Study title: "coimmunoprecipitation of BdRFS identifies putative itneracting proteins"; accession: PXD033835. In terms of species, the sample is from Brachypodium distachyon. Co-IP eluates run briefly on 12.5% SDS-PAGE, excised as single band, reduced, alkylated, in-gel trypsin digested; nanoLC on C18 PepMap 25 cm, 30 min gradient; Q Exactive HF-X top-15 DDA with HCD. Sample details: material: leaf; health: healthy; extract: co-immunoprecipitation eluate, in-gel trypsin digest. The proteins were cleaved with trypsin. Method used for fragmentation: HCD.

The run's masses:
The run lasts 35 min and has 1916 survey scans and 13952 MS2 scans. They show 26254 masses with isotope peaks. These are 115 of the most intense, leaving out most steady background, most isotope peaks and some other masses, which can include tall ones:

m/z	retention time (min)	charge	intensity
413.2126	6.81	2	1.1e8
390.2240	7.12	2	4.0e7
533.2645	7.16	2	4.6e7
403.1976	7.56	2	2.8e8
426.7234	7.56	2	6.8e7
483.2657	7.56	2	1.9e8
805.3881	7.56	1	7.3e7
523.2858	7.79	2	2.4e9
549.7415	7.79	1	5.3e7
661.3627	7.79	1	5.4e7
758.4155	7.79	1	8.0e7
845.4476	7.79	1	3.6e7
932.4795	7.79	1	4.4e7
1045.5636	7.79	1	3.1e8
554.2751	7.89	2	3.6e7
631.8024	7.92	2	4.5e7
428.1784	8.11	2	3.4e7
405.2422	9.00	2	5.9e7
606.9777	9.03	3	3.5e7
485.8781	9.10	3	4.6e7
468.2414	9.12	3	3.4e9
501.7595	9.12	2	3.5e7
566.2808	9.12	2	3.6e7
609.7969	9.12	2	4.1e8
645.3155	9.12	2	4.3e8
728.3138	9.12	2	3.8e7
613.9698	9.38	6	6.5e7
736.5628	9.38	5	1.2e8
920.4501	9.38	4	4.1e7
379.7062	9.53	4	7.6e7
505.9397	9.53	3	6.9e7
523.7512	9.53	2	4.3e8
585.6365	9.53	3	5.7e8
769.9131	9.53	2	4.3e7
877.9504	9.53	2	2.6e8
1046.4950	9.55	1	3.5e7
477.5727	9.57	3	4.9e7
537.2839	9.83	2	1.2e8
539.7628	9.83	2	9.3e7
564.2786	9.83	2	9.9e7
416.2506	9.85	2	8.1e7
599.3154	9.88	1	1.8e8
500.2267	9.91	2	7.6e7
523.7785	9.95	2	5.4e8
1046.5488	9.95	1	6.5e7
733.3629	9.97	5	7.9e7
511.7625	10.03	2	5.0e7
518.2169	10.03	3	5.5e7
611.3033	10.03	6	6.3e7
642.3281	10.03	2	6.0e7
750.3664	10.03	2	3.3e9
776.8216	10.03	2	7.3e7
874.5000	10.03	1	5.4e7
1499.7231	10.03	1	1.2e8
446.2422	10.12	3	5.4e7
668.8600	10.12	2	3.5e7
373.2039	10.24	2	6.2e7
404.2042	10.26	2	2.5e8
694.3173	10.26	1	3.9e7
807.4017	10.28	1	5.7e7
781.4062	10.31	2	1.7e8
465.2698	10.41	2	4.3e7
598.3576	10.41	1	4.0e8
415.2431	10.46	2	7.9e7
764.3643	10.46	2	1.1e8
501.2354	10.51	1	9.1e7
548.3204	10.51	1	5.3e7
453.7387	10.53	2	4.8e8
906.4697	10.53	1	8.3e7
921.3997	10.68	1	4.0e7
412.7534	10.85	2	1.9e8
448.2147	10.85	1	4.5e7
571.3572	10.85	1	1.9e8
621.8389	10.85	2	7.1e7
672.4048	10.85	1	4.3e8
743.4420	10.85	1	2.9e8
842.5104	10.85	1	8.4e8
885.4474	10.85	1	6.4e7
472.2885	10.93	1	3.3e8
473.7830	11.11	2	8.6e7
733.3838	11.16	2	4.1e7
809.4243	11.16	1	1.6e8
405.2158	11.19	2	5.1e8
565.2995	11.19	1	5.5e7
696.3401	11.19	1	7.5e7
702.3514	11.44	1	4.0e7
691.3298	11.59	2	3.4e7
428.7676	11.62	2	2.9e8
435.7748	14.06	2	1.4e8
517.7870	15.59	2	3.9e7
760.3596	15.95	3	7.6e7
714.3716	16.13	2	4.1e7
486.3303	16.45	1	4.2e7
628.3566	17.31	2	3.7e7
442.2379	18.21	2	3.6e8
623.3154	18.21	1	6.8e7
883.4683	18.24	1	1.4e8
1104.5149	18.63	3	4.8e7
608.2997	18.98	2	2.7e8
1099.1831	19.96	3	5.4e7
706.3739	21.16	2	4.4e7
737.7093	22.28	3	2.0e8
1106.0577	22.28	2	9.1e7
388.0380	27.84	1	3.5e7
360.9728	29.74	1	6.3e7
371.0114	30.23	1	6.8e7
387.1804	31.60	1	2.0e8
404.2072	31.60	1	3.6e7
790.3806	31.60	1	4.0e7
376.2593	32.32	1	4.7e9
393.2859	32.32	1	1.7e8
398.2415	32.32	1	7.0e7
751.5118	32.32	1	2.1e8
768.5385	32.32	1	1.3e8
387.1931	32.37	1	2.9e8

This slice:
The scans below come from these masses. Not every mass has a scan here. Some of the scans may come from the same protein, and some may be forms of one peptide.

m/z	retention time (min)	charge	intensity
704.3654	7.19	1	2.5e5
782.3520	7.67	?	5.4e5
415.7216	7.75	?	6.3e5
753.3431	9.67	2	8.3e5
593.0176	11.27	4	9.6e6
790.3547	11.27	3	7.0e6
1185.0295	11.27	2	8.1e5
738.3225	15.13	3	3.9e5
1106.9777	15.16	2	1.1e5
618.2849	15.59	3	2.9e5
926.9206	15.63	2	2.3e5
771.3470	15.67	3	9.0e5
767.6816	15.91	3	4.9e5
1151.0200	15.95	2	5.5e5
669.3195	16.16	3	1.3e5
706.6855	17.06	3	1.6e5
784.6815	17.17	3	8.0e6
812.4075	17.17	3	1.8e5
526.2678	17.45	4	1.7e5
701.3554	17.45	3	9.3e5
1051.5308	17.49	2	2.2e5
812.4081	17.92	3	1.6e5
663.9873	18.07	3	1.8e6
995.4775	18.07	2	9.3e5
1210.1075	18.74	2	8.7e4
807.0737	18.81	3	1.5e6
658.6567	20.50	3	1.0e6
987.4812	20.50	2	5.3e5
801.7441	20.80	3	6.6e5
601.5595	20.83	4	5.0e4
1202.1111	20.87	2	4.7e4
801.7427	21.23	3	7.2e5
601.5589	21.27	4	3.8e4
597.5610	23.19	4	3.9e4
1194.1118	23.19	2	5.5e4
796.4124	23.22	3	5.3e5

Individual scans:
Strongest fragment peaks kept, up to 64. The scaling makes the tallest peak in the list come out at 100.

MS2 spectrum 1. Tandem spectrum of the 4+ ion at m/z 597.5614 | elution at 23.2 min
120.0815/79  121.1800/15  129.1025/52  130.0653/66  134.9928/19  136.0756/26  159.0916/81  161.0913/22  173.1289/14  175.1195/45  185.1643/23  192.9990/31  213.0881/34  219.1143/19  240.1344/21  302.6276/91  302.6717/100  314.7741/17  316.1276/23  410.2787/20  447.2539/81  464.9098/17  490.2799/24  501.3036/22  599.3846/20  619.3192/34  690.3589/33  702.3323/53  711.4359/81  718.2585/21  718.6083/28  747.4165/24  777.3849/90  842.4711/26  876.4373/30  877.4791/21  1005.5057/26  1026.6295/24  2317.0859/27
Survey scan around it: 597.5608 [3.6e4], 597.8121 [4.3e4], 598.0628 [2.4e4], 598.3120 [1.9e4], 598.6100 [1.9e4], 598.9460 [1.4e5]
Peak identities: 159.09 -> Imm-W; 161.09 -> a2; 175.12 -> y1; 240.13 -> int(AAP); 410.28 -> int(IKAP); 490.28 -> y4; 501.30 -> b5; 619.32 -> y5; 702.33 -> y11^2+; 711.44 -> b7; 747.42 -> y6; 842.47 -> b8; 876.44 -> b16-NH3^2+; 1005.51 -> y8
Sequence: STIKAPLMAAPDWEEKEMALR
Match confidence: 0.90
Source protein: Uncharacterized protein (LOC100827723, I1IQE0)

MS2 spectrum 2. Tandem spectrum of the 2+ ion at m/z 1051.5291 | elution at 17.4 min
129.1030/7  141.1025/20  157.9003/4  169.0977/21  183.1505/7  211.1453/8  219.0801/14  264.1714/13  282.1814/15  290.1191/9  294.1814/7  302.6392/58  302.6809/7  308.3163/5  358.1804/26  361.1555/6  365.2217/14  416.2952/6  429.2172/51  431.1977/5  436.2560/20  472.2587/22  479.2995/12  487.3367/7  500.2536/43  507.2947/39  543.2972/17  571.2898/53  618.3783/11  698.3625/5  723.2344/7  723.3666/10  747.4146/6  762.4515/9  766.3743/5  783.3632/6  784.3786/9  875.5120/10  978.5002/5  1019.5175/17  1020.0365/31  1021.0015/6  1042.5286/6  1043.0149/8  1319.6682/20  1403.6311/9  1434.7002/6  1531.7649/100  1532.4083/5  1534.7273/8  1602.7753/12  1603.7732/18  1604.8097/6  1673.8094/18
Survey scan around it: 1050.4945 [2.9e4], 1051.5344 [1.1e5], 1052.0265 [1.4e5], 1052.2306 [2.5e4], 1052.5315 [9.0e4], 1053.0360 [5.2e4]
Peak identities: 129.10 -> y1-H2O; 141.10 -> a2; 169.10 -> b2; 183.15 -> int(PL-CO); 211.15 -> int(PL); 219.08 -> int(M[Oxidation]A); 264.17 -> b3-H2O; 282.18 -> b3; 290.12 -> int(M[Oxidation]AA); 358.18 -> int(PLM[Oxidation]); 416.30 -> y3; 429.22 -> b4; 436.26 -> b5-CH4SO; 472.26 -> a5; 487.34 -> y4; 500.25 -> b5; 507.29 -> b6-CH4SO; 543.30 -> a6; 571.29 -> b6; 618.38 -> y5; 747.41 -> y6; 766.37 -> y12^2+; 783.36 -> b8; 875.51 -> y7; 1019.52 -> precursor-CH4SO^2+; 1042.53 -> precursor-H2O^2+; 1043.01 -> precursor-NH3^2+; 1319.67 -> y10; 1434.70 -> y11; 1531.76 -> y12; 1602.78 -> y13; 1603.77 -> y13 13C; 1673.81 -> y14
Sequence: APLM[Oxidation]AAPDWEEKEMALRK
Match confidence: 0.99
Source protein: Uncharacterized protein (LOC100827723, I1IQE0)

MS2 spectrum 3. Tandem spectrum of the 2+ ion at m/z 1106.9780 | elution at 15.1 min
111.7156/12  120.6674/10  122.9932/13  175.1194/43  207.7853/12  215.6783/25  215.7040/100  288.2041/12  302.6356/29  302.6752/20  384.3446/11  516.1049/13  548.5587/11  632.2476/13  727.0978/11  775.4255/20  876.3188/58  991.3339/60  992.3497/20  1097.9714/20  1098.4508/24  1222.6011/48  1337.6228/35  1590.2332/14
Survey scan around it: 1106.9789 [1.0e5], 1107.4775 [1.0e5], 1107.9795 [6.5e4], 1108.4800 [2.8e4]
Peak identities: 175.12 -> y1; 288.20 -> y2; 632.25 -> b5; 775.43 -> y7; 876.32 -> b7; 991.33 -> b8; 1097.97 -> precursor-H2O^2+; 1098.45 -> precursor-NH3^2+; 1222.60 -> y11; 1337.62 -> y12
Sequence: C[Carbamidomethyl]AERDEDDFNGESETAVLR
Match confidence: 0.90
Source protein: Uncharacterized protein (LOC100827723, I1IQE0)

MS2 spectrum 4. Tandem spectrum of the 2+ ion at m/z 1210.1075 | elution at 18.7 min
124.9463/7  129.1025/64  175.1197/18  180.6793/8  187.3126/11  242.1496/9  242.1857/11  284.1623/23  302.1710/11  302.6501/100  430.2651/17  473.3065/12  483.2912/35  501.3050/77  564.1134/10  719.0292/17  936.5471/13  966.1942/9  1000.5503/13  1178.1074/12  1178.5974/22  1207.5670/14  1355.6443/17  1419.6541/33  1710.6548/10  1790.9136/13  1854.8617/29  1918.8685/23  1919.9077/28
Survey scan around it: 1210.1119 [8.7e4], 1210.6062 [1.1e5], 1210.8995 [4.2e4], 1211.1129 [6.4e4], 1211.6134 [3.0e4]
Peak identities: 175.12 -> y1; 284.16 -> b3-H2O; 302.17 -> b3; 430.27 -> b4; 473.31 -> a5; 483.29 -> b5-H2O; 501.31 -> b5; 936.55 -> b10-CH4SO; 1000.55 -> b10; 1178.11 -> precursor-CH4SO^2+; 1207.57 -> y9; 1419.65 -> y11; 1918.87 -> y16
Sequence: STIKAPLM[Oxidation]AAPDWEEKEM[Oxidation]ALR
Match confidence: 0.90
Source protein: Uncharacterized protein (LOC100827723, I1IQE0)

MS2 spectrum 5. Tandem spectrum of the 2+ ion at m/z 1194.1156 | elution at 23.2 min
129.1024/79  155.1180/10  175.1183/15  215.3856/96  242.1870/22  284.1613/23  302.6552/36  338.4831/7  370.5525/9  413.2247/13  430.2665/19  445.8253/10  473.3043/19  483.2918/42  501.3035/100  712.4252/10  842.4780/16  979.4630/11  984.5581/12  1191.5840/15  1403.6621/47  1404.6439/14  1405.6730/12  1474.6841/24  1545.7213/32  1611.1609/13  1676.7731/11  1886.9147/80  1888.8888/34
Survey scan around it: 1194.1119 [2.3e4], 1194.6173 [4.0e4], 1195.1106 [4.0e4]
Same neutral mass as scan 1, at another charge and at about the same time. Shared peaks include scan 1's b5, b8 and y1.
Peak identities: 175.12 -> y1; 242.19 -> int(IK); 284.16 -> b3-H2O; 430.27 -> b4; 473.30 -> a5; 483.29 -> b5-H2O; 501.30 -> b5; 842.48 -> b8; 979.46 -> y17^2+; 984.56 -> b10; 1191.58 -> y9; 1403.66 -> y11; 1474.68 -> y12; 1545.72 -> y13; 1676.77 -> y14; 1886.91 -> y16
Sequence: STIKAPLMAAPDWEEKEMALR
Match confidence: 0.90
Source protein: Uncharacterized protein (LOC100827723, I1IQE0)

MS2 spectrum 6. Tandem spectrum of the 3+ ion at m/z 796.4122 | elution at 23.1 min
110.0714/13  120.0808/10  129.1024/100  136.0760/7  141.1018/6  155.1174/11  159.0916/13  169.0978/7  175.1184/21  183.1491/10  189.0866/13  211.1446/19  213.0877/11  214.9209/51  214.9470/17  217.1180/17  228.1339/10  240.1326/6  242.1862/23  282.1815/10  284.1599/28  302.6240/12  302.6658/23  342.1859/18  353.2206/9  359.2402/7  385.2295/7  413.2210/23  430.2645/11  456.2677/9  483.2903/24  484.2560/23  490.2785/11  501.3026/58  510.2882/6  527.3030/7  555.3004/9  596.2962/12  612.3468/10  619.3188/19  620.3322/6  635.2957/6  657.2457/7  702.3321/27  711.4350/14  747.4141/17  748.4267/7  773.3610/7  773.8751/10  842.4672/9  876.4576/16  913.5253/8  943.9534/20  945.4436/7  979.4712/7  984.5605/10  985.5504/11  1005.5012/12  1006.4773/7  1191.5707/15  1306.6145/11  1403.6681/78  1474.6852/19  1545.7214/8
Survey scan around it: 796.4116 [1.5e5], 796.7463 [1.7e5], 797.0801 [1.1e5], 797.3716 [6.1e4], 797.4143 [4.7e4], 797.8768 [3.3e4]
The same neutral mass as scan 1, at another charge and at about the same time. The peaks in common include scan 1's b7, b8, y1, y4, y5, y6, y8 and y11^2+.
Peak identities: 141.10 -> int(AP-CO); 159.09 -> Imm-W; 169.10 -> int(AP); 175.12 -> y1; 183.15 -> int(PL-CO); 189.09 -> b2; 211.14 -> int(PL); 213.09 -> int(PD); 240.13 -> int(AAP); 242.19 -> int(IK); 282.18 -> int(APL); 284.16 -> b3-H2O; 342.19 -> int(PLM); 359.24 -> y3; 413.22 -> int(APLM); 430.26 -> b4; 483.29 -> b5-H2O; 484.26 -> int(PLMAA); 490.28 -> y4; 501.30 -> b5; 596.30 -> y9^2+; 619.32 -> y5; 657.25 -> int(PDWEE); 702.33 -> y11^2+; 711.44 -> b7; 747.41 -> y6; 773.36 -> y13^2+; 842.47 -> b8; 876.46 -> y7; 913.53 -> b9; 943.95 -> y16^2+; 979.47 -> y17^2+; 984.56 -> b10; 1005.50 -> y8; 1006.48 -> b18-NH3^2+; 1191.57 -> y9; 1306.61 -> y10; 1403.67 -> y11; 1474.69 -> y12; 1545.72 -> y13
Sequence: STIKAPLMAAPDWEEKEMALR
Match confidence: 0.99
Source protein: Uncharacterized protein (LOC100827723, I1IQE0)

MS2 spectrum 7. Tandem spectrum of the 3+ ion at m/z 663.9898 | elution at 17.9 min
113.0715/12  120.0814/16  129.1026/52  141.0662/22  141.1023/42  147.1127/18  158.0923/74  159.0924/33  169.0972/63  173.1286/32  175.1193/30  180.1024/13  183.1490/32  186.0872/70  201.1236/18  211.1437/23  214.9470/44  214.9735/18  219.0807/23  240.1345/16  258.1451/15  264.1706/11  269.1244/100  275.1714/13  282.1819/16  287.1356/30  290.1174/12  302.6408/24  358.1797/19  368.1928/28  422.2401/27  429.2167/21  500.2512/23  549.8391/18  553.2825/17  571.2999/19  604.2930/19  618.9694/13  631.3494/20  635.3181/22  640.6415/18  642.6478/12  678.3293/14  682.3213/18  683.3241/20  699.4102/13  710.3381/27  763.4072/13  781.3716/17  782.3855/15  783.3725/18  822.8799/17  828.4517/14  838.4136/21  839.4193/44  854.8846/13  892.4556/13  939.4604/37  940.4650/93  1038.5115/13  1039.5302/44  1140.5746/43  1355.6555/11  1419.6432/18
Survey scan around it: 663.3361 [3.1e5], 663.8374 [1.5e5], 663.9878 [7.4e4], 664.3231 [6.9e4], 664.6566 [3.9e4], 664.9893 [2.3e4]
Against scan 2, the neutral mass is about 112.10 Da lighter. The peaks in common include that scan's b2, b3, b4, b5 and b8. Shifted by that mass, divided by the ion's charge: that scan's y6 to 635.32 (y5 here), y7 to 763.41 (y6 here), y12 to 1419.64 (y11 here), y12^2+ to 710.34 (y11^2+ here).
Peak identities: 141.10 -> a2; 158.09 -> y1-NH3; 159.09 -> Imm-W; 169.10 -> b2; 175.12 -> y1; 240.13 -> int(AAP); 264.17 -> b3-H2O; 282.18 -> b3; 290.12 -> int(M[Oxidation]AA); 358.18 -> int(PLM[Oxidation]); 429.22 -> b4; 500.25 -> b5; 553.28 -> b6-H2O; 604.29 -> y9^2+; 635.32 -> y5; 678.33 -> y11-CH4SO^2+; 710.34 -> y11^2+; 763.41 -> y6; 781.37 -> y13^2+; 783.37 -> b8; 854.88 -> y14^2+; 892.46 -> y7; 1355.66 -> y11-CH4SO; 1419.64 -> y11
Sequence: APLM[Oxidation]AAPDWEEKEM[Oxidation]ALR
Match confidence: 0.99
Source protein: Uncharacterized protein (LOC100827723, I1IQE0)
Likely interfering peptide: NATVTGVEMFQK (2+, m/z 662.83): 147.11 -> y1; 186.09 -> b2; 275.17 -> y2; 287.14 -> b3; 422.24 -> y3; 682.32 -> y5; 838.41 -> y7; 939.46 -> y8

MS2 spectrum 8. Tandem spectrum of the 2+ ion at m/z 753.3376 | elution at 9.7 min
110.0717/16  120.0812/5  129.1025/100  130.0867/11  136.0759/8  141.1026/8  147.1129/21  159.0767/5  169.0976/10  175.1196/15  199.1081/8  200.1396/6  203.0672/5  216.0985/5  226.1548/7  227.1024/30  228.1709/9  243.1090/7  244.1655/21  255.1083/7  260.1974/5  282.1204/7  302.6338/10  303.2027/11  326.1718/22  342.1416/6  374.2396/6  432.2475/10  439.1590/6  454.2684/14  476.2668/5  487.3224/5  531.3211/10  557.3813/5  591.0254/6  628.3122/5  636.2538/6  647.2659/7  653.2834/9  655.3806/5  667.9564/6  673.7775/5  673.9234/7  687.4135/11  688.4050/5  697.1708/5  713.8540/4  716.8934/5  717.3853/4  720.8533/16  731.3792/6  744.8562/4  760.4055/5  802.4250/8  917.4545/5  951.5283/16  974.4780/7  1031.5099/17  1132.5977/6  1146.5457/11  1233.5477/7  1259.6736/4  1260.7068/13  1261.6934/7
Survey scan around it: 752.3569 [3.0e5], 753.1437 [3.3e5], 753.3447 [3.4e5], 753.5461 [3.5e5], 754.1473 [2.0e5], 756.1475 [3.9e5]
Peak identities: 129.10 -> y1-H2O; 130.09 -> y1-NH3; 147.11 -> y1; 216.10 -> b3; 228.17 -> y2-H2O; 255.11 -> b4-H2O; 303.20 -> y3; 342.14 -> b5-H2O; 432.25 -> y4; 531.32 -> y5; 687.41 -> y7; 802.43 -> y8; 917.45 -> y9; 974.48 -> y10; 1031.51 -> y11; 1146.55 -> y12; 1233.55 -> y13
Sequence: GGTGSDGGDDGVVEGVK
Match confidence: 0.99
Source protein: Uncharacterized protein (LOC100827723, I1IQE0)

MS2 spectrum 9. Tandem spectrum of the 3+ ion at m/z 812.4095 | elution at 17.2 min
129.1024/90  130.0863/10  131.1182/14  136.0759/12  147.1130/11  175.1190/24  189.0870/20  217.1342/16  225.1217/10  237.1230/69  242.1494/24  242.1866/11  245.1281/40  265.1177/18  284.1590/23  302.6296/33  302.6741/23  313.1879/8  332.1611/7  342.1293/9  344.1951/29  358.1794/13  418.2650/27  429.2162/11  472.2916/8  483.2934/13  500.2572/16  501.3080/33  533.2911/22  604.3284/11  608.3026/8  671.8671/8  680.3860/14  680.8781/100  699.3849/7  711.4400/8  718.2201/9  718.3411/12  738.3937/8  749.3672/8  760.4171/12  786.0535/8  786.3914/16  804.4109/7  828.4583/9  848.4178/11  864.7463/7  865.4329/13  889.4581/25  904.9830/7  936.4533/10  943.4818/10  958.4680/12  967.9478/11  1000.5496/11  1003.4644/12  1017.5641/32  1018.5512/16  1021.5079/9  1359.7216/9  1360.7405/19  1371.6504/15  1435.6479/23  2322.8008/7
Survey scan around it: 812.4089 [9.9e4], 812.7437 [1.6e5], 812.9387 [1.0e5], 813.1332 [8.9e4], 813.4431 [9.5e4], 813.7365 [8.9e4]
Peak identities: 175.12 -> y1; 189.09 -> b2; 242.15 -> b5-H2O^2+; 284.16 -> b3-H2O; 483.29 -> b5-H2O; 501.31 -> b5; 711.44 -> b7; 718.34 -> y11^2+; 967.95 -> y16^2+; 1000.55 -> b10; 1003.46 -> y17^2+; 1435.65 -> y11
Sequence: STIKAPLM[Oxidation]AAPDW[Dioxidation]EEKEMALR
Match confidence: 0.20
Lower-ranked matches: STIKAPLM[Oxidation]AAPDWEEKEM[Dioxidation]ALR, 0.15; anything else, 0.65
Source protein: Uncharacterized protein (LOC100827723, I1IQE0), if the peptide is right

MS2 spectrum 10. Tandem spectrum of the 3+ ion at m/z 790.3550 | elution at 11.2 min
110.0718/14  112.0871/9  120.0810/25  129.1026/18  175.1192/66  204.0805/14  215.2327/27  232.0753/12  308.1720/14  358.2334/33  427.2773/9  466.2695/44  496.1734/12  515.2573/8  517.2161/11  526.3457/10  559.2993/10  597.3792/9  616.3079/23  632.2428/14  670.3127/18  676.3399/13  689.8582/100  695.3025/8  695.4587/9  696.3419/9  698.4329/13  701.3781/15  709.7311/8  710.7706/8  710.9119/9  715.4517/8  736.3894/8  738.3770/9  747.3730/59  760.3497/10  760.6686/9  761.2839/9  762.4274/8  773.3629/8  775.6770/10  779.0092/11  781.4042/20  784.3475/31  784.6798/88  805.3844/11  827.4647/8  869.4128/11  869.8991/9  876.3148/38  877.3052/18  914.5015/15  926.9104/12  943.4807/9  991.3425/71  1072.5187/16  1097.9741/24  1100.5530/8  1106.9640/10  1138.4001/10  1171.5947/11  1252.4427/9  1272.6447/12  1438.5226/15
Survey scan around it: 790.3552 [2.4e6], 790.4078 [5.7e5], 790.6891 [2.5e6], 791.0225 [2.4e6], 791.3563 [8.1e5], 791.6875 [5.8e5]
Compared with scan 3, this peptide measures about 156.10 Da heavier. The peaks in common include that scan's b5, b7, b8 and y1.
Peak identities: 112.09 -> Imm-R-NH3; 120.08 -> Imm-F; 175.12 -> y1; 204.08 -> a2; 232.08 -> b2; 358.23 -> y6^2+; 427.28 -> y3-NH3; 466.27 -> y8^2+; 496.17 -> b8^2+; 517.22 -> b4; 526.35 -> y4-NH3; 559.30 -> y10^2+; 597.38 -> y5-NH3; 632.24 -> b5; 670.31 -> y17^3+; 689.86 -> y12^2+; 698.43 -> y6-NH3; 710.77 -> b12-H2O^2+; 715.45 -> y6; 738.38 -> y13-H2O^2+; 747.37 -> y13^2+; 761.28 -> b6; 784.35 -> precursor-H2O^3+; 784.68 -> precursor-NH3^3+; 827.46 -> y7-NH3; 869.41 -> y15^2+; 876.31 -> b7; 914.50 -> y8-NH3; 926.91 -> y16^2+; 991.34 -> b8; 1097.97 -> b19^2+; 1100.55 -> y10-NH3; 1138.40 -> b9; 1252.44 -> b10; 1438.52 -> b12
Sequence: C[Carbamidomethyl]AERDEDDFNGESETAVLRR
Match confidence: 0.99
Source protein: Uncharacterized protein (LOC100827723, I1IQE0)

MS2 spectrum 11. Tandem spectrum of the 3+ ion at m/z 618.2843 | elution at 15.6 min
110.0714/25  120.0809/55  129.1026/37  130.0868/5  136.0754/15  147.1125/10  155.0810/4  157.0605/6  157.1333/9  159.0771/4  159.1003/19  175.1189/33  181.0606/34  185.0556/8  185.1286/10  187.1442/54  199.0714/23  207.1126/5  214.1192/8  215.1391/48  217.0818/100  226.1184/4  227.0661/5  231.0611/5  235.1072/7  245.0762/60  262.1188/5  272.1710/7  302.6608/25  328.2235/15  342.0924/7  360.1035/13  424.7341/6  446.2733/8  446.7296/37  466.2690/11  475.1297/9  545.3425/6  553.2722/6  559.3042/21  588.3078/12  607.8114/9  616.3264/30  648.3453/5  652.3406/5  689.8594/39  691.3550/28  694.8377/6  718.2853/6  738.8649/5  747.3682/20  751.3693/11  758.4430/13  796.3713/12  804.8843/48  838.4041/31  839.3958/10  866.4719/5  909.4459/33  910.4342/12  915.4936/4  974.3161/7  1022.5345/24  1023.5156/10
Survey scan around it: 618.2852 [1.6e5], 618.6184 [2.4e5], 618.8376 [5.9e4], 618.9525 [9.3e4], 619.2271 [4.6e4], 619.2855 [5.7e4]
Compared with scan 10, this peptide measures about 516.21 Da lighter. The peaks in common include scan 10's y1, y8^2+, y10^2+, y12^2+ and y13^2+. Moved by the same mass: scan 10's b6 to 245.08 (b2 here), b7 to 360.10 (b3 here), b8 to 475.13 (b4 here).
Peak identities: 120.08 -> Imm-F; 175.12 -> y1; 217.08 -> a2; 227.07 -> b2-H2O; 231.06 -> int(DD); 245.08 -> b2; 262.12 -> int(FN); 342.09 -> b3-H2O; 360.10 -> b3; 466.27 -> y8^2+; 475.13 -> b4; 559.30 -> y10^2+; 607.81 -> y11-NH3^2+; 616.33 -> y11^2+; 689.86 -> y12^2+; 738.86 -> y13-NH3^2+; 747.37 -> y13^2+; 796.37 -> y14-NH3^2+; 804.88 -> y14^2+
Sequence: DEDDFNGESETAVLRR
Match confidence: 0.90
Source protein: Uncharacterized protein (LOC100827723, I1IQE0)
Likely interfering peptide: TLLASYSQTPR (2+, m/z 618.83): 215.14 -> b2; 272.17 -> y2; 328.22 -> b3; 588.31 -> y5; 751.37 -> y6; 838.40 -> y7; 909.45 -> y8

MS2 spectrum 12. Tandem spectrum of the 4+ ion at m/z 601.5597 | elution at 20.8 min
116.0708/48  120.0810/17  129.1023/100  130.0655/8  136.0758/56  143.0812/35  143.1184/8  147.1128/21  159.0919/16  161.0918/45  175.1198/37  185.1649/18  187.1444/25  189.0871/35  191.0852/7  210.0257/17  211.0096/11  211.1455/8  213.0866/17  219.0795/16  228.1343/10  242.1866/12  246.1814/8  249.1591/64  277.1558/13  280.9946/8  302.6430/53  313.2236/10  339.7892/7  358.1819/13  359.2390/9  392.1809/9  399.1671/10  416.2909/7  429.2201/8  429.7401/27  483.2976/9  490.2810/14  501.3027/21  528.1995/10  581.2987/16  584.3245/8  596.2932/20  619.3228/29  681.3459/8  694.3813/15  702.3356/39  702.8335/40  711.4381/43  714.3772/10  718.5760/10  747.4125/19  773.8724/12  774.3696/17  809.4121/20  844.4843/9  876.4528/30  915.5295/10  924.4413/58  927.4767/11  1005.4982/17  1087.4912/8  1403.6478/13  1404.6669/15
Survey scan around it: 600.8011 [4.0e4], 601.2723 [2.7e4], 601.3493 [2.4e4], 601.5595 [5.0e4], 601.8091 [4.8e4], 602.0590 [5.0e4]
Against scan 4, the neutral mass is about 15.99 Da lighter. Recurring here: that scan's b5 and y1. Shifted by that mass: that scan's y11 to 1403.65.
Peak identities: 159.09 -> Imm-W; 161.09 -> a2; 175.12 -> y1; 189.09 -> b2; 313.22 -> int(IKA); 359.24 -> y3; 399.17 -> int(PDW); 429.74 -> b8^2+; 483.30 -> b5-H2O; 490.28 -> y4; 501.30 -> b5; 596.29 -> y9^2+; 619.32 -> y5; 702.34 -> y11^2+; 702.83 -> y11^2+ 13C; 711.44 -> b7; 747.41 -> y6; 876.45 -> y7; 1005.50 -> y8; 1403.65 -> y11
Sequence: STIKAPLM[Oxidation]AAPDWEEKEMALR
Match confidence: 0.99
Source protein: Uncharacterized protein (LOC100827723, I1IQE0)

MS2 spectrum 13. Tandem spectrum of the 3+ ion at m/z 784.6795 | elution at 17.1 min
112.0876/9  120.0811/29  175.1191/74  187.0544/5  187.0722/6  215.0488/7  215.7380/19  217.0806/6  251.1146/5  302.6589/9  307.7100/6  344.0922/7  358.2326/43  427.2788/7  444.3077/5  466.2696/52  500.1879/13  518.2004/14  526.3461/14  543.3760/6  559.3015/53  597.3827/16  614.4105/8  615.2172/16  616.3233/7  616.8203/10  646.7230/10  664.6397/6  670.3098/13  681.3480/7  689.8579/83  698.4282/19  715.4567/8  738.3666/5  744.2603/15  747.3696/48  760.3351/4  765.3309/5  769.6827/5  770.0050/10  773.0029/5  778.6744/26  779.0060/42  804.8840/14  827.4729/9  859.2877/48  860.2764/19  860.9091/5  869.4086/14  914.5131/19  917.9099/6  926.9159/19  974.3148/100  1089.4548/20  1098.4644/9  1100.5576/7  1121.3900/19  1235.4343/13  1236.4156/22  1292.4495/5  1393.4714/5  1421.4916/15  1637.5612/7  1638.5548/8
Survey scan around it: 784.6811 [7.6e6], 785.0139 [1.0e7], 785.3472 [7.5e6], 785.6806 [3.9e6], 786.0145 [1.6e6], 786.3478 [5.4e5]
Compared with scan 10, the neutral mass is about 17.03 Da lighter. The peaks in common include that scan's y6, y6^2+, y8^2+, y10^2+, y12^2+, y13^2+, y15^2+ and y16^2+. Shifted by that mass: that scan's b2 to 215.05, b4 to 500.19, b5 to 615.22, b6 to 744.26, b7 to 859.29.
Peak identities: 112.09 -> Imm-R-NH3; 120.08 -> Imm-F; 175.12 -> y1; 187.05 -> a2; 187.07 -> int(GE); 215.05 -> b2; 217.08 -> int(ES); 307.71 -> y5^2+; 344.09 -> b3; 358.23 -> y6^2+; 427.28 -> y3-NH3; 444.31 -> y3; 466.27 -> y8^2+; 500.19 -> b4; 526.35 -> y4-NH3; 543.38 -> y4; 559.30 -> y10^2+; 597.38 -> y5-NH3; 614.41 -> y5; 615.22 -> b5; 616.32 -> y11^2+; 616.82 -> y11^2+ 13C; 646.72 -> b11^2+; 681.35 -> y12-NH3^2+; 689.86 -> y12^2+; 698.43 -> y6-NH3; 715.46 -> y6; 738.37 -> y13-H2O^2+; 744.26 -> b6; 747.37 -> y13^2+; 778.67 -> precursor-H2O^3+; 779.01 -> precursor-NH3^3+; 804.88 -> y14^2+; 827.47 -> y7-NH3; 859.29 -> b7; 869.41 -> y15^2+; 914.51 -> y8-NH3; 917.91 -> y16-H2O^2+; 926.92 -> y16^2+; 974.31 -> b8; 1089.45 -> b19^2+; 1121.39 -> b9; 1235.43 -> b10; 1292.45 -> b11; 1421.49 -> b12; 1637.56 -> b14; 1638.55 -> b14 13C
Sequence: C[Pyro-carbamidomethyl]AERDEDDFNGESETAVLRR
Match confidence: 0.75
Lower-ranked matches: anything else, 0.25
Source protein: Uncharacterized protein (LOC100827723, I1IQE0), if the peptide is right

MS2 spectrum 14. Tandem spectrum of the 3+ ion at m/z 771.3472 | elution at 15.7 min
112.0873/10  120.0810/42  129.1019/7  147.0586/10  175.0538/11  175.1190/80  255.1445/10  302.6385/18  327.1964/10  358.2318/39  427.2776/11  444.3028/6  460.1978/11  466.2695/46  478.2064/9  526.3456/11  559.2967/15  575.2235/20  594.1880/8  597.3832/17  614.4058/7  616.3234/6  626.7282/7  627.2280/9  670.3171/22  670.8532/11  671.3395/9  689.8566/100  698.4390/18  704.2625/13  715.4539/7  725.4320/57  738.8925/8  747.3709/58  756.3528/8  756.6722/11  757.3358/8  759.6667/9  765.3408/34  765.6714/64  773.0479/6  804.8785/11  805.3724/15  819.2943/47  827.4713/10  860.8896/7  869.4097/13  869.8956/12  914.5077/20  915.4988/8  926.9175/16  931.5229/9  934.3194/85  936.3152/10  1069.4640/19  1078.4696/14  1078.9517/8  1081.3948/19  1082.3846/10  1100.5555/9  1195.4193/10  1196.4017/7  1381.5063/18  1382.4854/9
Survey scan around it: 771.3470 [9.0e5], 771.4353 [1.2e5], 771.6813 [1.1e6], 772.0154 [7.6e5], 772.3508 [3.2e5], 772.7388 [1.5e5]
Against scan 10, this peptide measures about 57.02 Da lighter. Recurring here: scan 10's y6^2+, y8^2+, y10^2+, y12^2+, y13^2+, y15^2+, y16^2+ and y17^3+. Moved by the same mass: scan 10's b2 to 175.05, b4 to 460.20, b5 to 575.22, b6 to 704.26, b7 to 819.29.
Peak identities: 112.09 -> Imm-R-NH3; 120.08 -> Imm-F; 147.06 -> a2; 175.05 -> b2; 175.12 -> y1; 358.23 -> y6^2+; 427.28 -> y3-NH3; 444.30 -> y3; 460.20 -> b4; 466.27 -> y8^2+; 526.35 -> y4-NH3; 559.30 -> y10^2+; 575.22 -> b5; 597.38 -> y5-NH3; 614.41 -> y5; 616.32 -> y11^2+; 626.73 -> b11^2+; 627.23 -> b11^2+ 13C; 670.32 -> y17^3+; 689.86 -> y12^2+; 698.44 -> y6-NH3; 704.26 -> b6; 715.45 -> y6; 747.37 -> y13^2+; 765.34 -> precursor-H2O^3+; 765.67 -> precursor-NH3^3+; 804.88 -> y14^2+; 819.29 -> b7; 827.47 -> y7-NH3; 860.89 -> y15-NH3^2+; 869.41 -> y15^2+; 914.51 -> y8-NH3; 926.92 -> y16^2+; 931.52 -> y8; 934.32 -> b8; 1069.46 -> b19^2+; 1081.39 -> b9; 1100.56 -> y10-NH3; 1195.42 -> b10; 1381.51 -> b12
Sequence: CAERDEDDFNGESETAVLRR
Match confidence: 0.99
Source protein: Uncharacterized protein (LOC100827723, I1IQE0)

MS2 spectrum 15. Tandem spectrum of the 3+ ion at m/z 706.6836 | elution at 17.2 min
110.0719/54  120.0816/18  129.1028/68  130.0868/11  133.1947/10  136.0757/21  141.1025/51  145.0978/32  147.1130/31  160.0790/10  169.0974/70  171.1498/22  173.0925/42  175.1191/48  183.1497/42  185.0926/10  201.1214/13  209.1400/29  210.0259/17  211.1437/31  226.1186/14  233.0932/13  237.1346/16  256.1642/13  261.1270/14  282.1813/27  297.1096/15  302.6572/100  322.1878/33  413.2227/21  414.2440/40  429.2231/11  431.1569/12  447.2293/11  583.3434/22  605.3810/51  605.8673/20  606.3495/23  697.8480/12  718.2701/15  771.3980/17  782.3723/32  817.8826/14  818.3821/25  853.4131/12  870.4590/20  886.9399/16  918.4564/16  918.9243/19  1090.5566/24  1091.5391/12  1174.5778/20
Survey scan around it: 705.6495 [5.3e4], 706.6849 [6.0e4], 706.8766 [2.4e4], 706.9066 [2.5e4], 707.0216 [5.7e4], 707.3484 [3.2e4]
Peak identities: 129.10 -> y1-H2O; 130.09 -> y1-NH3; 141.10 -> a2; 147.11 -> y1; 169.10 -> b2; 282.18 -> b3; 413.22 -> b4; 431.16 -> int(DWE); 782.37 -> y12^2+; 817.88 -> y13^2+; 818.38 -> y13^2+ 13C; 853.41 -> y14^2+; 918.92 -> y15^2+
Sequence: APLMAAPDWEEKEM[Dioxidation]ALRK
Match confidence: 0.20
Lower-ranked matches: APLMAAPDW[Dioxidation]EEKEMALRK, 0.15; anything else, 0.65
Source protein: Uncharacterized protein (LOC100827723, I1IQE0), if the peptide is right

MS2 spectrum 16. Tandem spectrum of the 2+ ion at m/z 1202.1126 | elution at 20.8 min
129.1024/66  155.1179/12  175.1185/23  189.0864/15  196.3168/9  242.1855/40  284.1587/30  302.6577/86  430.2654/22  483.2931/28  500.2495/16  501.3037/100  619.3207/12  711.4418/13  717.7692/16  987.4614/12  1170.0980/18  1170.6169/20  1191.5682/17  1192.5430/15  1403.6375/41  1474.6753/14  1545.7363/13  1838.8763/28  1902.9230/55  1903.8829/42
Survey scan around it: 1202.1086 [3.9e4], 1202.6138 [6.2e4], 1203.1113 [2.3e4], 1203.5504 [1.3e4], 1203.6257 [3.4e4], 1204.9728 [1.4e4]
Same neutral mass as scan 12, in a different charge state and at about the same time. The peaks in common include scan 12's b2, b5, b7, y1, y5 and y11.
Peak identities: 175.12 -> y1; 189.09 -> b2; 242.19 -> int(IK); 284.16 -> b3-H2O; 430.27 -> b4; 483.29 -> b5-H2O; 500.25 -> int(PLM[Oxidation]AA); 501.30 -> b5; 619.32 -> y5; 711.44 -> b7; 987.46 -> y17^2+; 1170.10 -> precursor-CH4SO^2+; 1191.57 -> y9; 1403.64 -> y11; 1474.68 -> y12; 1545.74 -> y13; 1902.92 -> y16
Sequence: STIKAPLM[Oxidation]AAPDWEEKEMALR
Match confidence: 0.99
Source protein: Uncharacterized protein (LOC100827723, I1IQE0)

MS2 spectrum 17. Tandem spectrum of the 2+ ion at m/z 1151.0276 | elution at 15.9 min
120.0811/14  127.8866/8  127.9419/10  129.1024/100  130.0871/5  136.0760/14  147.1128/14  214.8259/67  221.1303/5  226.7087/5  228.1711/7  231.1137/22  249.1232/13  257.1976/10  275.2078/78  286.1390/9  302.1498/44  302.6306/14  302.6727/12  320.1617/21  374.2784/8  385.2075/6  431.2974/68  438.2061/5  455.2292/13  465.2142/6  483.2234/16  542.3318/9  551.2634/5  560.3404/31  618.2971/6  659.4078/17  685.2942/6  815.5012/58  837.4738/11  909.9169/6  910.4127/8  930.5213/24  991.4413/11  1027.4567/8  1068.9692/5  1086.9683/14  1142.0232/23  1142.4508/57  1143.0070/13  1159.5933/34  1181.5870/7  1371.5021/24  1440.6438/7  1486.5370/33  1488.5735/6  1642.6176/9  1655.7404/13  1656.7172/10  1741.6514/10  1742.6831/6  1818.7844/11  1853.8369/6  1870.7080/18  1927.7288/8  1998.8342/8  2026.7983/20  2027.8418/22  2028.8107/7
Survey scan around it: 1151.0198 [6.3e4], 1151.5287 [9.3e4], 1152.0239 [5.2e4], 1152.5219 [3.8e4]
Peak identities: 120.08 -> Imm-F; 129.10 -> y1-H2O; 130.09 -> y1-NH3; 136.08 -> Imm-Y; 147.11 -> y1; 221.13 -> a2; 228.17 -> int(VK); 231.11 -> b2-H2O; 249.12 -> b2; 257.20 -> y2-H2O; 275.21 -> y2; 286.14 -> int(VEG); 302.15 -> b3-H2O; 320.16 -> b3; 374.28 -> y3; 385.21 -> int(GVVE); 431.30 -> y4; 455.23 -> a4; 465.21 -> b4-H2O; 483.22 -> b4; 542.33 -> y5-H2O; 560.34 -> y5; 659.41 -> y6; 685.29 -> b6-H2O; 815.50 -> y8; 909.92 -> y19^2+; 910.41 -> y19^2+ 13C; 930.52 -> y9; 991.44 -> y20^2+; 1068.97 -> b22-H2O^2+; 1142.02 -> precursor-H2O^2+; 1142.45 -> b11; 1159.59 -> y12; 1371.50 -> b14; 1440.64 -> y15; 1486.54 -> b15; 1642.62 -> b17; 1655.74 -> y18; 1818.78 -> y19; 1870.71 -> b19; 1927.73 -> b20; 1998.83 -> a21; 2026.80 -> b21
Sequence: FTAYYGGTGSDGGDDGVVEGVKK and a sodium ion in place of a proton (+21.982 Da), position not fixed by the fragments
Match confidence: 0.90
Source protein: Uncharacterized protein (LOC100827723, I1IQE0)

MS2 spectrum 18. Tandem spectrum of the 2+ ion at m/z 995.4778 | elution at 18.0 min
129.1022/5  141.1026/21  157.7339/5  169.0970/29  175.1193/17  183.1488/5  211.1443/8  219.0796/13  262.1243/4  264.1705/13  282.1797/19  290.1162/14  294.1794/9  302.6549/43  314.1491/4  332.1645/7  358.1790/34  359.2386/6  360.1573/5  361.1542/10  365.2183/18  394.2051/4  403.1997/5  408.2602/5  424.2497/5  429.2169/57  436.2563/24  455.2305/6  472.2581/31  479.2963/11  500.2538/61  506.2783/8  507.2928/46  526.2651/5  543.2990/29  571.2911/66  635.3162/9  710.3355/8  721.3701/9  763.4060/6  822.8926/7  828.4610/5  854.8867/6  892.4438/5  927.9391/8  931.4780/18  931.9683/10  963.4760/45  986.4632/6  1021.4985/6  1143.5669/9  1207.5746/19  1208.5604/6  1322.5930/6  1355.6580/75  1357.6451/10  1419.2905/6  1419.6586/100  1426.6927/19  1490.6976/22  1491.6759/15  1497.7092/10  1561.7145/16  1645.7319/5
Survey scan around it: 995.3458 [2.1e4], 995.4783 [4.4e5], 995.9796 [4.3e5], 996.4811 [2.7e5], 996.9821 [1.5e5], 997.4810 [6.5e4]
The same neutral mass as scan 7, in a different charge state and at about the same time. Shared peaks include that scan's b5, y1, y5, y6, y7, y11, y11^2+ and y14^2+.
Peak identities: 141.10 -> a2; 169.10 -> b2; 175.12 -> y1; 183.15 -> int(PL-CO); 211.14 -> int(PL); 219.08 -> int(M[Oxidation]A); 264.17 -> b3-H2O; 282.18 -> b3; 290.12 -> int(M[Oxidation]AA); 332.16 -> int(LM[Oxidation]A); 358.18 -> int(PLM[Oxidation]); 359.24 -> y3; 365.22 -> b4-CH4SO; 403.20 -> int(LM[Oxidation]AA); 429.22 -> b4; 436.26 -> b5-CH4SO; 472.26 -> a5; 500.25 -> b5; 506.28 -> y4; 507.29 -> b6-CH4SO; 543.30 -> a6; 571.29 -> b6; 635.32 -> y5; 710.34 -> y11^2+; 763.41 -> y6; 822.89 -> y14-CH4SO^2+; 828.46 -> y7-CH4SO; 854.89 -> y14^2+; 892.44 -> y7; 963.48 -> precursor-CH4SO^2+; 986.46 -> precursor-H2O^2+; 1021.50 -> y8; 1207.57 -> y9; 1322.59 -> y10; 1355.66 -> y11-CH4SO; 1419.66 -> y11; 1426.69 -> y12-CH4SO; 1490.70 -> y12; 1561.71 -> y13
Sequence: APLM[Oxidation]AAPDWEEKEM[Oxidation]ALR
Match confidence: 0.99
Source protein: Uncharacterized protein (LOC100827723, I1IQE0)

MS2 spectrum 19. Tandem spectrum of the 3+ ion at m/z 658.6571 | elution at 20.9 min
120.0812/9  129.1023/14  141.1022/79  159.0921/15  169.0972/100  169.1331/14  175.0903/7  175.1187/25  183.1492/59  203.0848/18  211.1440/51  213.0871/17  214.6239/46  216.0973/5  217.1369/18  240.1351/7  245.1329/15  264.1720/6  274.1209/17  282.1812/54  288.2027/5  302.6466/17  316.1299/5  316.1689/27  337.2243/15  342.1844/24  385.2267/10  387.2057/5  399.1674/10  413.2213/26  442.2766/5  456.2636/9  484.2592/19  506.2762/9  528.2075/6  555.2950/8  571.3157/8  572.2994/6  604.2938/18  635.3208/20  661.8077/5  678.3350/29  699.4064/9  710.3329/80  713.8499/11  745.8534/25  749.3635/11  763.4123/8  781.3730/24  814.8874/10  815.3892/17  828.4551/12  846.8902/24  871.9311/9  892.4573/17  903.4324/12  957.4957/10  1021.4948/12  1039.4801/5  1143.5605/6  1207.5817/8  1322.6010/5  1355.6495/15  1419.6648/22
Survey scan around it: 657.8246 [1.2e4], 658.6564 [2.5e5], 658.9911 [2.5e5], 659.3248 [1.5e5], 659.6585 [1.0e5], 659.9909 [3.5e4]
Relative to scan 18, the neutral mass is about 15.99 Da lighter. The peaks in common include that scan's y5, y6, y7, y8, y9, y10, y11 and y11^2+. Shifted by that mass, divided by the ion's charge: that scan's b4 to 413.22, b5 to 484.26, b6 to 555.30, y14^2+ to 846.89.
Peak identities: 141.10 -> a2; 159.09 -> Imm-W; 169.10 -> b2; 175.09 -> int(MA-CO); 175.12 -> y1; 183.15 -> int(PL-CO); 203.08 -> int(MA); 211.14 -> int(PL); 213.09 -> int(PD); 217.14 -> int(LM-CO); 240.14 -> int(AAP); 245.13 -> int(LM); 264.17 -> b3-H2O; 274.12 -> int(MAA); 282.18 -> b3; 288.20 -> y2; 316.13 -> int(WE); 316.17 -> int(LMA); 342.18 -> int(PLM); 385.23 -> a4; 387.21 -> int(LMAA); 399.17 -> int(PDW); 413.22 -> b4; 442.28 -> y4-CH4SO; 456.26 -> a5; 484.26 -> b5; 506.28 -> y4; 528.21 -> int(PDWE); 555.30 -> b6; 604.29 -> y9^2+; 635.32 -> y5; 661.81 -> y10^2+; 678.34 -> y11-CH4SO^2+; 710.33 -> y11^2+; 713.85 -> y12-CH4SO^2+; 745.85 -> y12^2+; 749.36 -> b8-H2O; 763.41 -> y6; 781.37 -> y13^2+; 814.89 -> y14-CH4SO^2+; 815.39 -> y14-CH4SO^2+ 13C; 828.46 -> y7-CH4SO; 846.89 -> y14^2+; 892.46 -> y7; 903.43 -> y15^2+; 957.50 -> y8-CH4SO; 1021.49 -> y8; 1207.58 -> y9; 1322.60 -> y10; 1419.66 -> y11
Sequence: APLMAAPDWEEKEM[Oxidation]ALR
Match confidence: 0.99
Source protein: Uncharacterized protein (LOC100827723, I1IQE0)

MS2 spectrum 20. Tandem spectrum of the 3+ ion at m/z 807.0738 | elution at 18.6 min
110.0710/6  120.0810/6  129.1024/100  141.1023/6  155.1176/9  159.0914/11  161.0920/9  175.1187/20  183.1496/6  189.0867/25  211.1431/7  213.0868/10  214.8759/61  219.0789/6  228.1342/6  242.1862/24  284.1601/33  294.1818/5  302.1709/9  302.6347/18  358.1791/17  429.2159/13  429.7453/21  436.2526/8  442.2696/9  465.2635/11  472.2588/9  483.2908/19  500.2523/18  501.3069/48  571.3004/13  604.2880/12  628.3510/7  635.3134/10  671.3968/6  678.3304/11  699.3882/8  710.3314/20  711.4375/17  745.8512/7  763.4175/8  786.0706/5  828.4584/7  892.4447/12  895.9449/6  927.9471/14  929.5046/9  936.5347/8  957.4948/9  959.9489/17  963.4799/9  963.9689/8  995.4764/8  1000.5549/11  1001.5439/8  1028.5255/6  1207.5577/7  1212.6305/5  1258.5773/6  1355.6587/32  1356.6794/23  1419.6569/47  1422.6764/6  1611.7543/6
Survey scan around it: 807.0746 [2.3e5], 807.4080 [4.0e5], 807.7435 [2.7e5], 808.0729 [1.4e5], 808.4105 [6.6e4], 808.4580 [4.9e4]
The same neutral mass as scan 4, at another charge and at about the same time. The peaks in common include scan 4's b3, b5, b10, y1, y9 and y11.
Peak identities: 159.09 -> Imm-W; 161.09 -> a2; 175.12 -> y1; 183.15 -> int(PL-CO); 189.09 -> b2; 211.14 -> int(PL); 213.09 -> int(PD); 219.08 -> int(M[Oxidation]A); 242.19 -> int(IK); 284.16 -> b3-H2O; 302.17 -> b3; 358.18 -> int(PLM[Oxidation]); 429.22 -> int(APLM[Oxidation]); 429.75 -> b8^2+; 465.26 -> b9^2+; 483.29 -> b5-H2O; 500.25 -> int(PLM[Oxidation]AA); 501.31 -> b5; 604.29 -> y9^2+; 635.31 -> y5; 678.33 -> y11-CH4SO^2+; 710.33 -> y11^2+; 711.44 -> b7; 745.85 -> y12^2+; 763.42 -> y6; 828.46 -> y7-CH4SO; 892.44 -> y7; 929.50 -> b9; 957.49 -> y8-CH4SO; 959.95 -> y16^2+; 963.48 -> y17-CH4SO^2+; 995.48 -> y17^2+; 1000.55 -> b10; 1207.56 -> y9; 1212.63 -> b12; 1355.66 -> y11-CH4SO; 1419.66 -> y11
Sequence: STIKAPLM[Oxidation]AAPDWEEKEM[Oxidation]ALR
Match confidence: 0.99
Source protein: Uncharacterized protein (LOC100827723, I1IQE0)

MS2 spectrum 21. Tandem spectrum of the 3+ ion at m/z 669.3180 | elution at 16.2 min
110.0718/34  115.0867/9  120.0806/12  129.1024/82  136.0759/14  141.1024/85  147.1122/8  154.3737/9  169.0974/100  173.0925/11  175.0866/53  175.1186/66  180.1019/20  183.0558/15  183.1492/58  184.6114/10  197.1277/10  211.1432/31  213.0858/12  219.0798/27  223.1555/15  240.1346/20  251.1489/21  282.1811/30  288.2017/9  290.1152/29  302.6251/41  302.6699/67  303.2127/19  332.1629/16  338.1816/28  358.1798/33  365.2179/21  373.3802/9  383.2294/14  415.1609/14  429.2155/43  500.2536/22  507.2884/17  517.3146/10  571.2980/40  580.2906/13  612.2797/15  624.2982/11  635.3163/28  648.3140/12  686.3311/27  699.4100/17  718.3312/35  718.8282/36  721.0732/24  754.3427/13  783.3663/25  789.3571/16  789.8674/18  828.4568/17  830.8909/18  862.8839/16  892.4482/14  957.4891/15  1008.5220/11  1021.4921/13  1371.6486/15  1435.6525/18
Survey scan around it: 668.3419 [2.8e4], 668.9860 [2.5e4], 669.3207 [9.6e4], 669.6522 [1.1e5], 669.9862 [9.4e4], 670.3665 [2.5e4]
Peak identities: 141.10 -> a2; 169.10 -> b2; 175.12 -> y1; 240.13 -> int(AAP); 282.18 -> b3; 288.20 -> y2; 290.12 -> int(M[Oxidation]AA); 332.16 -> int(LM[Oxidation]A); 358.18 -> int(PLM[Oxidation]); 365.22 -> b4-CH4SO; 429.22 -> b4; 500.25 -> b5; 507.29 -> b6-CH4SO; 571.30 -> b6; 718.33 -> y11^2+; 718.83 -> y11^2+ 13C; 783.37 -> b8; 789.36 -> y13^2+; 862.88 -> y14^2+; 1435.65 -> y11
Sequence: APLM[Oxidation]AAPDW[Dioxidation]EEKEMALR
Match confidence: 0.45
Lower-ranked matches: APLM[Oxidation]AAPDWEEKEM[Dioxidation]ALR, 0.40; anything else, 0.15
Source protein: Uncharacterized protein (LOC100827723, I1IQE0)

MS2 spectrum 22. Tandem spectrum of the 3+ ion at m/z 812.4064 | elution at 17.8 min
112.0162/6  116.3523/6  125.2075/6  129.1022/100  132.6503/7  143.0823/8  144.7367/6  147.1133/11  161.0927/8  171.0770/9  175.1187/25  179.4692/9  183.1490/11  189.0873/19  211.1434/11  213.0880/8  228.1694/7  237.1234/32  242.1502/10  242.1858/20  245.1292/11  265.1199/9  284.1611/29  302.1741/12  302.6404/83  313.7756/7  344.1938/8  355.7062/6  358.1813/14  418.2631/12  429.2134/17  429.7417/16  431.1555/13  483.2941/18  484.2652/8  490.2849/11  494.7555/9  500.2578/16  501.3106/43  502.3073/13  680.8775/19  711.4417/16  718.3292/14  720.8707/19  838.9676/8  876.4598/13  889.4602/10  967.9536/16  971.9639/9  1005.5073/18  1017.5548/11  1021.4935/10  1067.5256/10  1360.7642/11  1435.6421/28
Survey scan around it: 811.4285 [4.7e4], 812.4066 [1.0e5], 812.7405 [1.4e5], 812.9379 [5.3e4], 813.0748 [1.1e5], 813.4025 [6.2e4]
Compared with scan 4, this peptide measures about 16.00 Da heavier. Shared peaks include that scan's b3, b5 and y1. Moved by the same mass: that scan's y11 to 1435.64.
Peak identities: 161.09 -> a2; 171.08 -> b2-H2O; 175.12 -> y1; 189.09 -> b2; 242.15 -> b5-H2O^2+; 284.16 -> b3-H2O; 302.17 -> b3; 358.18 -> int(PLM[Oxidation]); 429.74 -> b8^2+; 431.16 -> int(PDW[Dioxidation]); 483.29 -> b5-H2O; 490.28 -> y4; 500.26 -> int(PLM[Oxidation]AA); 501.31 -> b5; 711.44 -> b7; 718.33 -> y11^2+; 876.46 -> y7; 967.95 -> y16^2+; 1005.51 -> y8; 1067.53 -> y18^2+; 1435.64 -> y11
Sequence: STIKAPLM[Oxidation]AAPDW[Dioxidation]EEKEMALR
Match confidence: 0.85
Lower-ranked matches: anything else, 0.15
Source protein: Uncharacterized protein (LOC100827723, I1IQE0)

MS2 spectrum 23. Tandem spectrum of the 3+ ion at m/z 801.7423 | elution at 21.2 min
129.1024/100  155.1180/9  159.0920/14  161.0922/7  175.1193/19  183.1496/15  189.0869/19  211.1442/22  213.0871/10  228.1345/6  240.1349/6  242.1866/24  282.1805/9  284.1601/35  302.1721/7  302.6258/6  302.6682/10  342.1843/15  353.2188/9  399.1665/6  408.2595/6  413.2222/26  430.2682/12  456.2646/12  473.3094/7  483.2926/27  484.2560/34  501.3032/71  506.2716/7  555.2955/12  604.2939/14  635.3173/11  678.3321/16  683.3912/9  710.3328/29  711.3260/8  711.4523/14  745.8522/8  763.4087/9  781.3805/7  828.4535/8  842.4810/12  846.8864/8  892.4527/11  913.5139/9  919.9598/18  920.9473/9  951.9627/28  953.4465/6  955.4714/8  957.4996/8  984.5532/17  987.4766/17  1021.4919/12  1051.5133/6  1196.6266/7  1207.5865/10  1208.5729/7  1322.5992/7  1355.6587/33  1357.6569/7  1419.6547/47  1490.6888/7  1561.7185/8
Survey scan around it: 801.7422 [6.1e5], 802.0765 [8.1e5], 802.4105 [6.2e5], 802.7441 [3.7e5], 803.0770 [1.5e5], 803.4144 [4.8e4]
The same neutral mass as scan 12, at another charge and at about the same time. A modification may sit on another residue here, which would move the fragments between the two sites. Shared peaks include that scan's b2, b5, b7 and y1.
Peak identities: 159.09 -> Imm-W; 161.09 -> a2; 175.12 -> y1; 183.15 -> int(PL-CO); 189.09 -> b2; 211.14 -> int(PL); 213.09 -> int(PD); 240.13 -> int(AAP); 242.19 -> int(IK); 282.18 -> int(APL); 284.16 -> b3-H2O; 302.17 -> b3; 342.18 -> int(PLM); 399.17 -> int(PDW); 413.22 -> int(APLM); 430.27 -> b4; 473.31 -> a5; 483.29 -> b5-H2O; 484.26 -> int(PLMAA); 501.30 -> b5; 506.27 -> y4; 604.29 -> y9^2+; 635.32 -> y5; 678.33 -> y11-CH4SO^2+; 710.33 -> y11^2+; 711.45 -> b7; 745.85 -> y12^2+; 763.41 -> y6; 781.38 -> y13^2+; 828.45 -> y7-CH4SO; 842.48 -> b8; 846.89 -> y14^2+; 892.45 -> y7; 913.51 -> b9; 919.96 -> y16-CH4SO^2+; 951.96 -> y16^2+; 955.47 -> y17-CH4SO^2+; 957.50 -> y8-CH4SO; 984.55 -> b10; 987.48 -> y17^2+; 1021.49 -> y8; 1051.51 -> y18^2+; 1196.63 -> b12; 1207.59 -> y9; 1322.60 -> y10; 1355.66 -> y11-CH4SO; 1419.65 -> y11; 1490.69 -> y12; 1561.72 -> y13
Sequence: STIKAPLMAAPDWEEKEM[Oxidation]ALR
Match confidence: 0.99
Source protein: Uncharacterized protein (LOC100827723, I1IQE0)

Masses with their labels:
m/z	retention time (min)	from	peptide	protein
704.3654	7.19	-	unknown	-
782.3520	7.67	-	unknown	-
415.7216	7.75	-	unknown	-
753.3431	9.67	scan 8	GGTGSDGGDDGVVEGVK	Uncharacterized protein (I1IQE0)
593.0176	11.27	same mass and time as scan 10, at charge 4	C[Carbamidomethyl]AERDEDDFNGESETAVLRR	Uncharacterized protein (I1IQE0)
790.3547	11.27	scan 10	C[Carbamidomethyl]AERDEDDFNGESETAVLRR	Uncharacterized protein (I1IQE0)
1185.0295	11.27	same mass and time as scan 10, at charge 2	C[Carbamidomethyl]AERDEDDFNGESETAVLRR	Uncharacterized protein (I1IQE0)
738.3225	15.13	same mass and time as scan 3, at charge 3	C[Carbamidomethyl]AERDEDDFNGESETAVLR	Uncharacterized protein (I1IQE0)
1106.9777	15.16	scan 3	C[Carbamidomethyl]AERDEDDFNGESETAVLR	Uncharacterized protein (I1IQE0)
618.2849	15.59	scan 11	DEDDFNGESETAVLRR	Uncharacterized protein (I1IQE0)
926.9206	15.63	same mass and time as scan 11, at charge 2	DEDDFNGESETAVLRR	Uncharacterized protein (I1IQE0)
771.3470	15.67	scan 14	CAERDEDDFNGESETAVLRR	Uncharacterized protein (I1IQE0)
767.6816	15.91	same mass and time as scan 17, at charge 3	FTAYYGGTGSDGGDDGVVEGVKK and a sodium ion in place of a proton (+21.982 Da), position not fixed by the fragments	Uncharacterized protein (I1IQE0)
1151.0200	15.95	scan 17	FTAYYGGTGSDGGDDGVVEGVKK and a sodium ion in place of a proton (+21.982 Da), position not fixed by the fragments	Uncharacterized protein (I1IQE0)
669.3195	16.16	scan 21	APLM[Oxidation]AAPDW[Dioxidation]EEKEMALR (site uncertain)	Uncharacterized protein (I1IQE0)
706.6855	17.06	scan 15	APLMAAPDWEEKEM[Dioxidation]ALRK (only a guess)	Uncharacterized protein (I1IQE0), if the peptide is right
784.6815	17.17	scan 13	C[Pyro-carbamidomethyl]AERDEDDFNGESETAVLRR (uncertain)	Uncharacterized protein (I1IQE0), if the peptide is right
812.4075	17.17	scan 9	STIKAPLM[Oxidation]AAPDW[Dioxidation]EEKEMALR (only a guess)	Uncharacterized protein (I1IQE0), if the peptide is right
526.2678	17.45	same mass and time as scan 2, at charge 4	APLM[Oxidation]AAPDWEEKEMALRK	Uncharacterized protein (I1IQE0)
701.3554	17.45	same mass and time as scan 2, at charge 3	APLM[Oxidation]AAPDWEEKEMALRK	Uncharacterized protein (I1IQE0)
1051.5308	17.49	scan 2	APLM[Oxidation]AAPDWEEKEMALRK	Uncharacterized protein (I1IQE0)
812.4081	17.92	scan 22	STIKAPLM[Oxidation]AAPDW[Dioxidation]EEKEMALR	Uncharacterized protein (I1IQE0)
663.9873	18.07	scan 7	APLM[Oxidation]AAPDWEEKEM[Oxidation]ALR	Uncharacterized protein (I1IQE0)
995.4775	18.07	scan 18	APLM[Oxidation]AAPDWEEKEM[Oxidation]ALR	Uncharacterized protein (I1IQE0)
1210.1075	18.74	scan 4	STIKAPLM[Oxidation]AAPDWEEKEM[Oxidation]ALR	Uncharacterized protein (I1IQE0)
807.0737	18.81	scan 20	STIKAPLM[Oxidation]AAPDWEEKEM[Oxidation]ALR	Uncharacterized protein (I1IQE0)
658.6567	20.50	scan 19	APLMAAPDWEEKEM[Oxidation]ALR	Uncharacterized protein (I1IQE0)
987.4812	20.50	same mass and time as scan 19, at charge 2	APLMAAPDWEEKEM[Oxidation]ALR	Uncharacterized protein (I1IQE0)
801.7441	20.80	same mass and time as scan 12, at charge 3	STIKAPLM[Oxidation]AAPDWEEKEMALR	Uncharacterized protein (I1IQE0)
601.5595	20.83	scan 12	STIKAPLM[Oxidation]AAPDWEEKEMALR	Uncharacterized protein (I1IQE0)
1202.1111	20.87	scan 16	STIKAPLM[Oxidation]AAPDWEEKEMALR	Uncharacterized protein (I1IQE0)
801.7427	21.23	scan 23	STIKAPLMAAPDWEEKEM[Oxidation]ALR	Uncharacterized protein (I1IQE0)
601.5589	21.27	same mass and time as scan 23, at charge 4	STIKAPLMAAPDWEEKEM[Oxidation]ALR	Uncharacterized protein (I1IQE0)
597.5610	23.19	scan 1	STIKAPLMAAPDWEEKEMALR	Uncharacterized protein (I1IQE0)
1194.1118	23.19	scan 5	STIKAPLMAAPDWEEKEMALR	Uncharacterized protein (I1IQE0)
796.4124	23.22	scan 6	STIKAPLMAAPDWEEKEMALR	Uncharacterized protein (I1IQE0)

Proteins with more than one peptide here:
- Scans 1, 2, 3, 4, 5, 6, 7, 8, 10, 11, 12, 14, 16, 17, 18, 19, 20, 21, 22 and 23: 8 peptides of Uncharacterized protein (LOC100827723, I1IQE0). These scans cover residues 101-143 and 151-172 of its 221 residues. Scans 9, 13 and 15 may belong here too.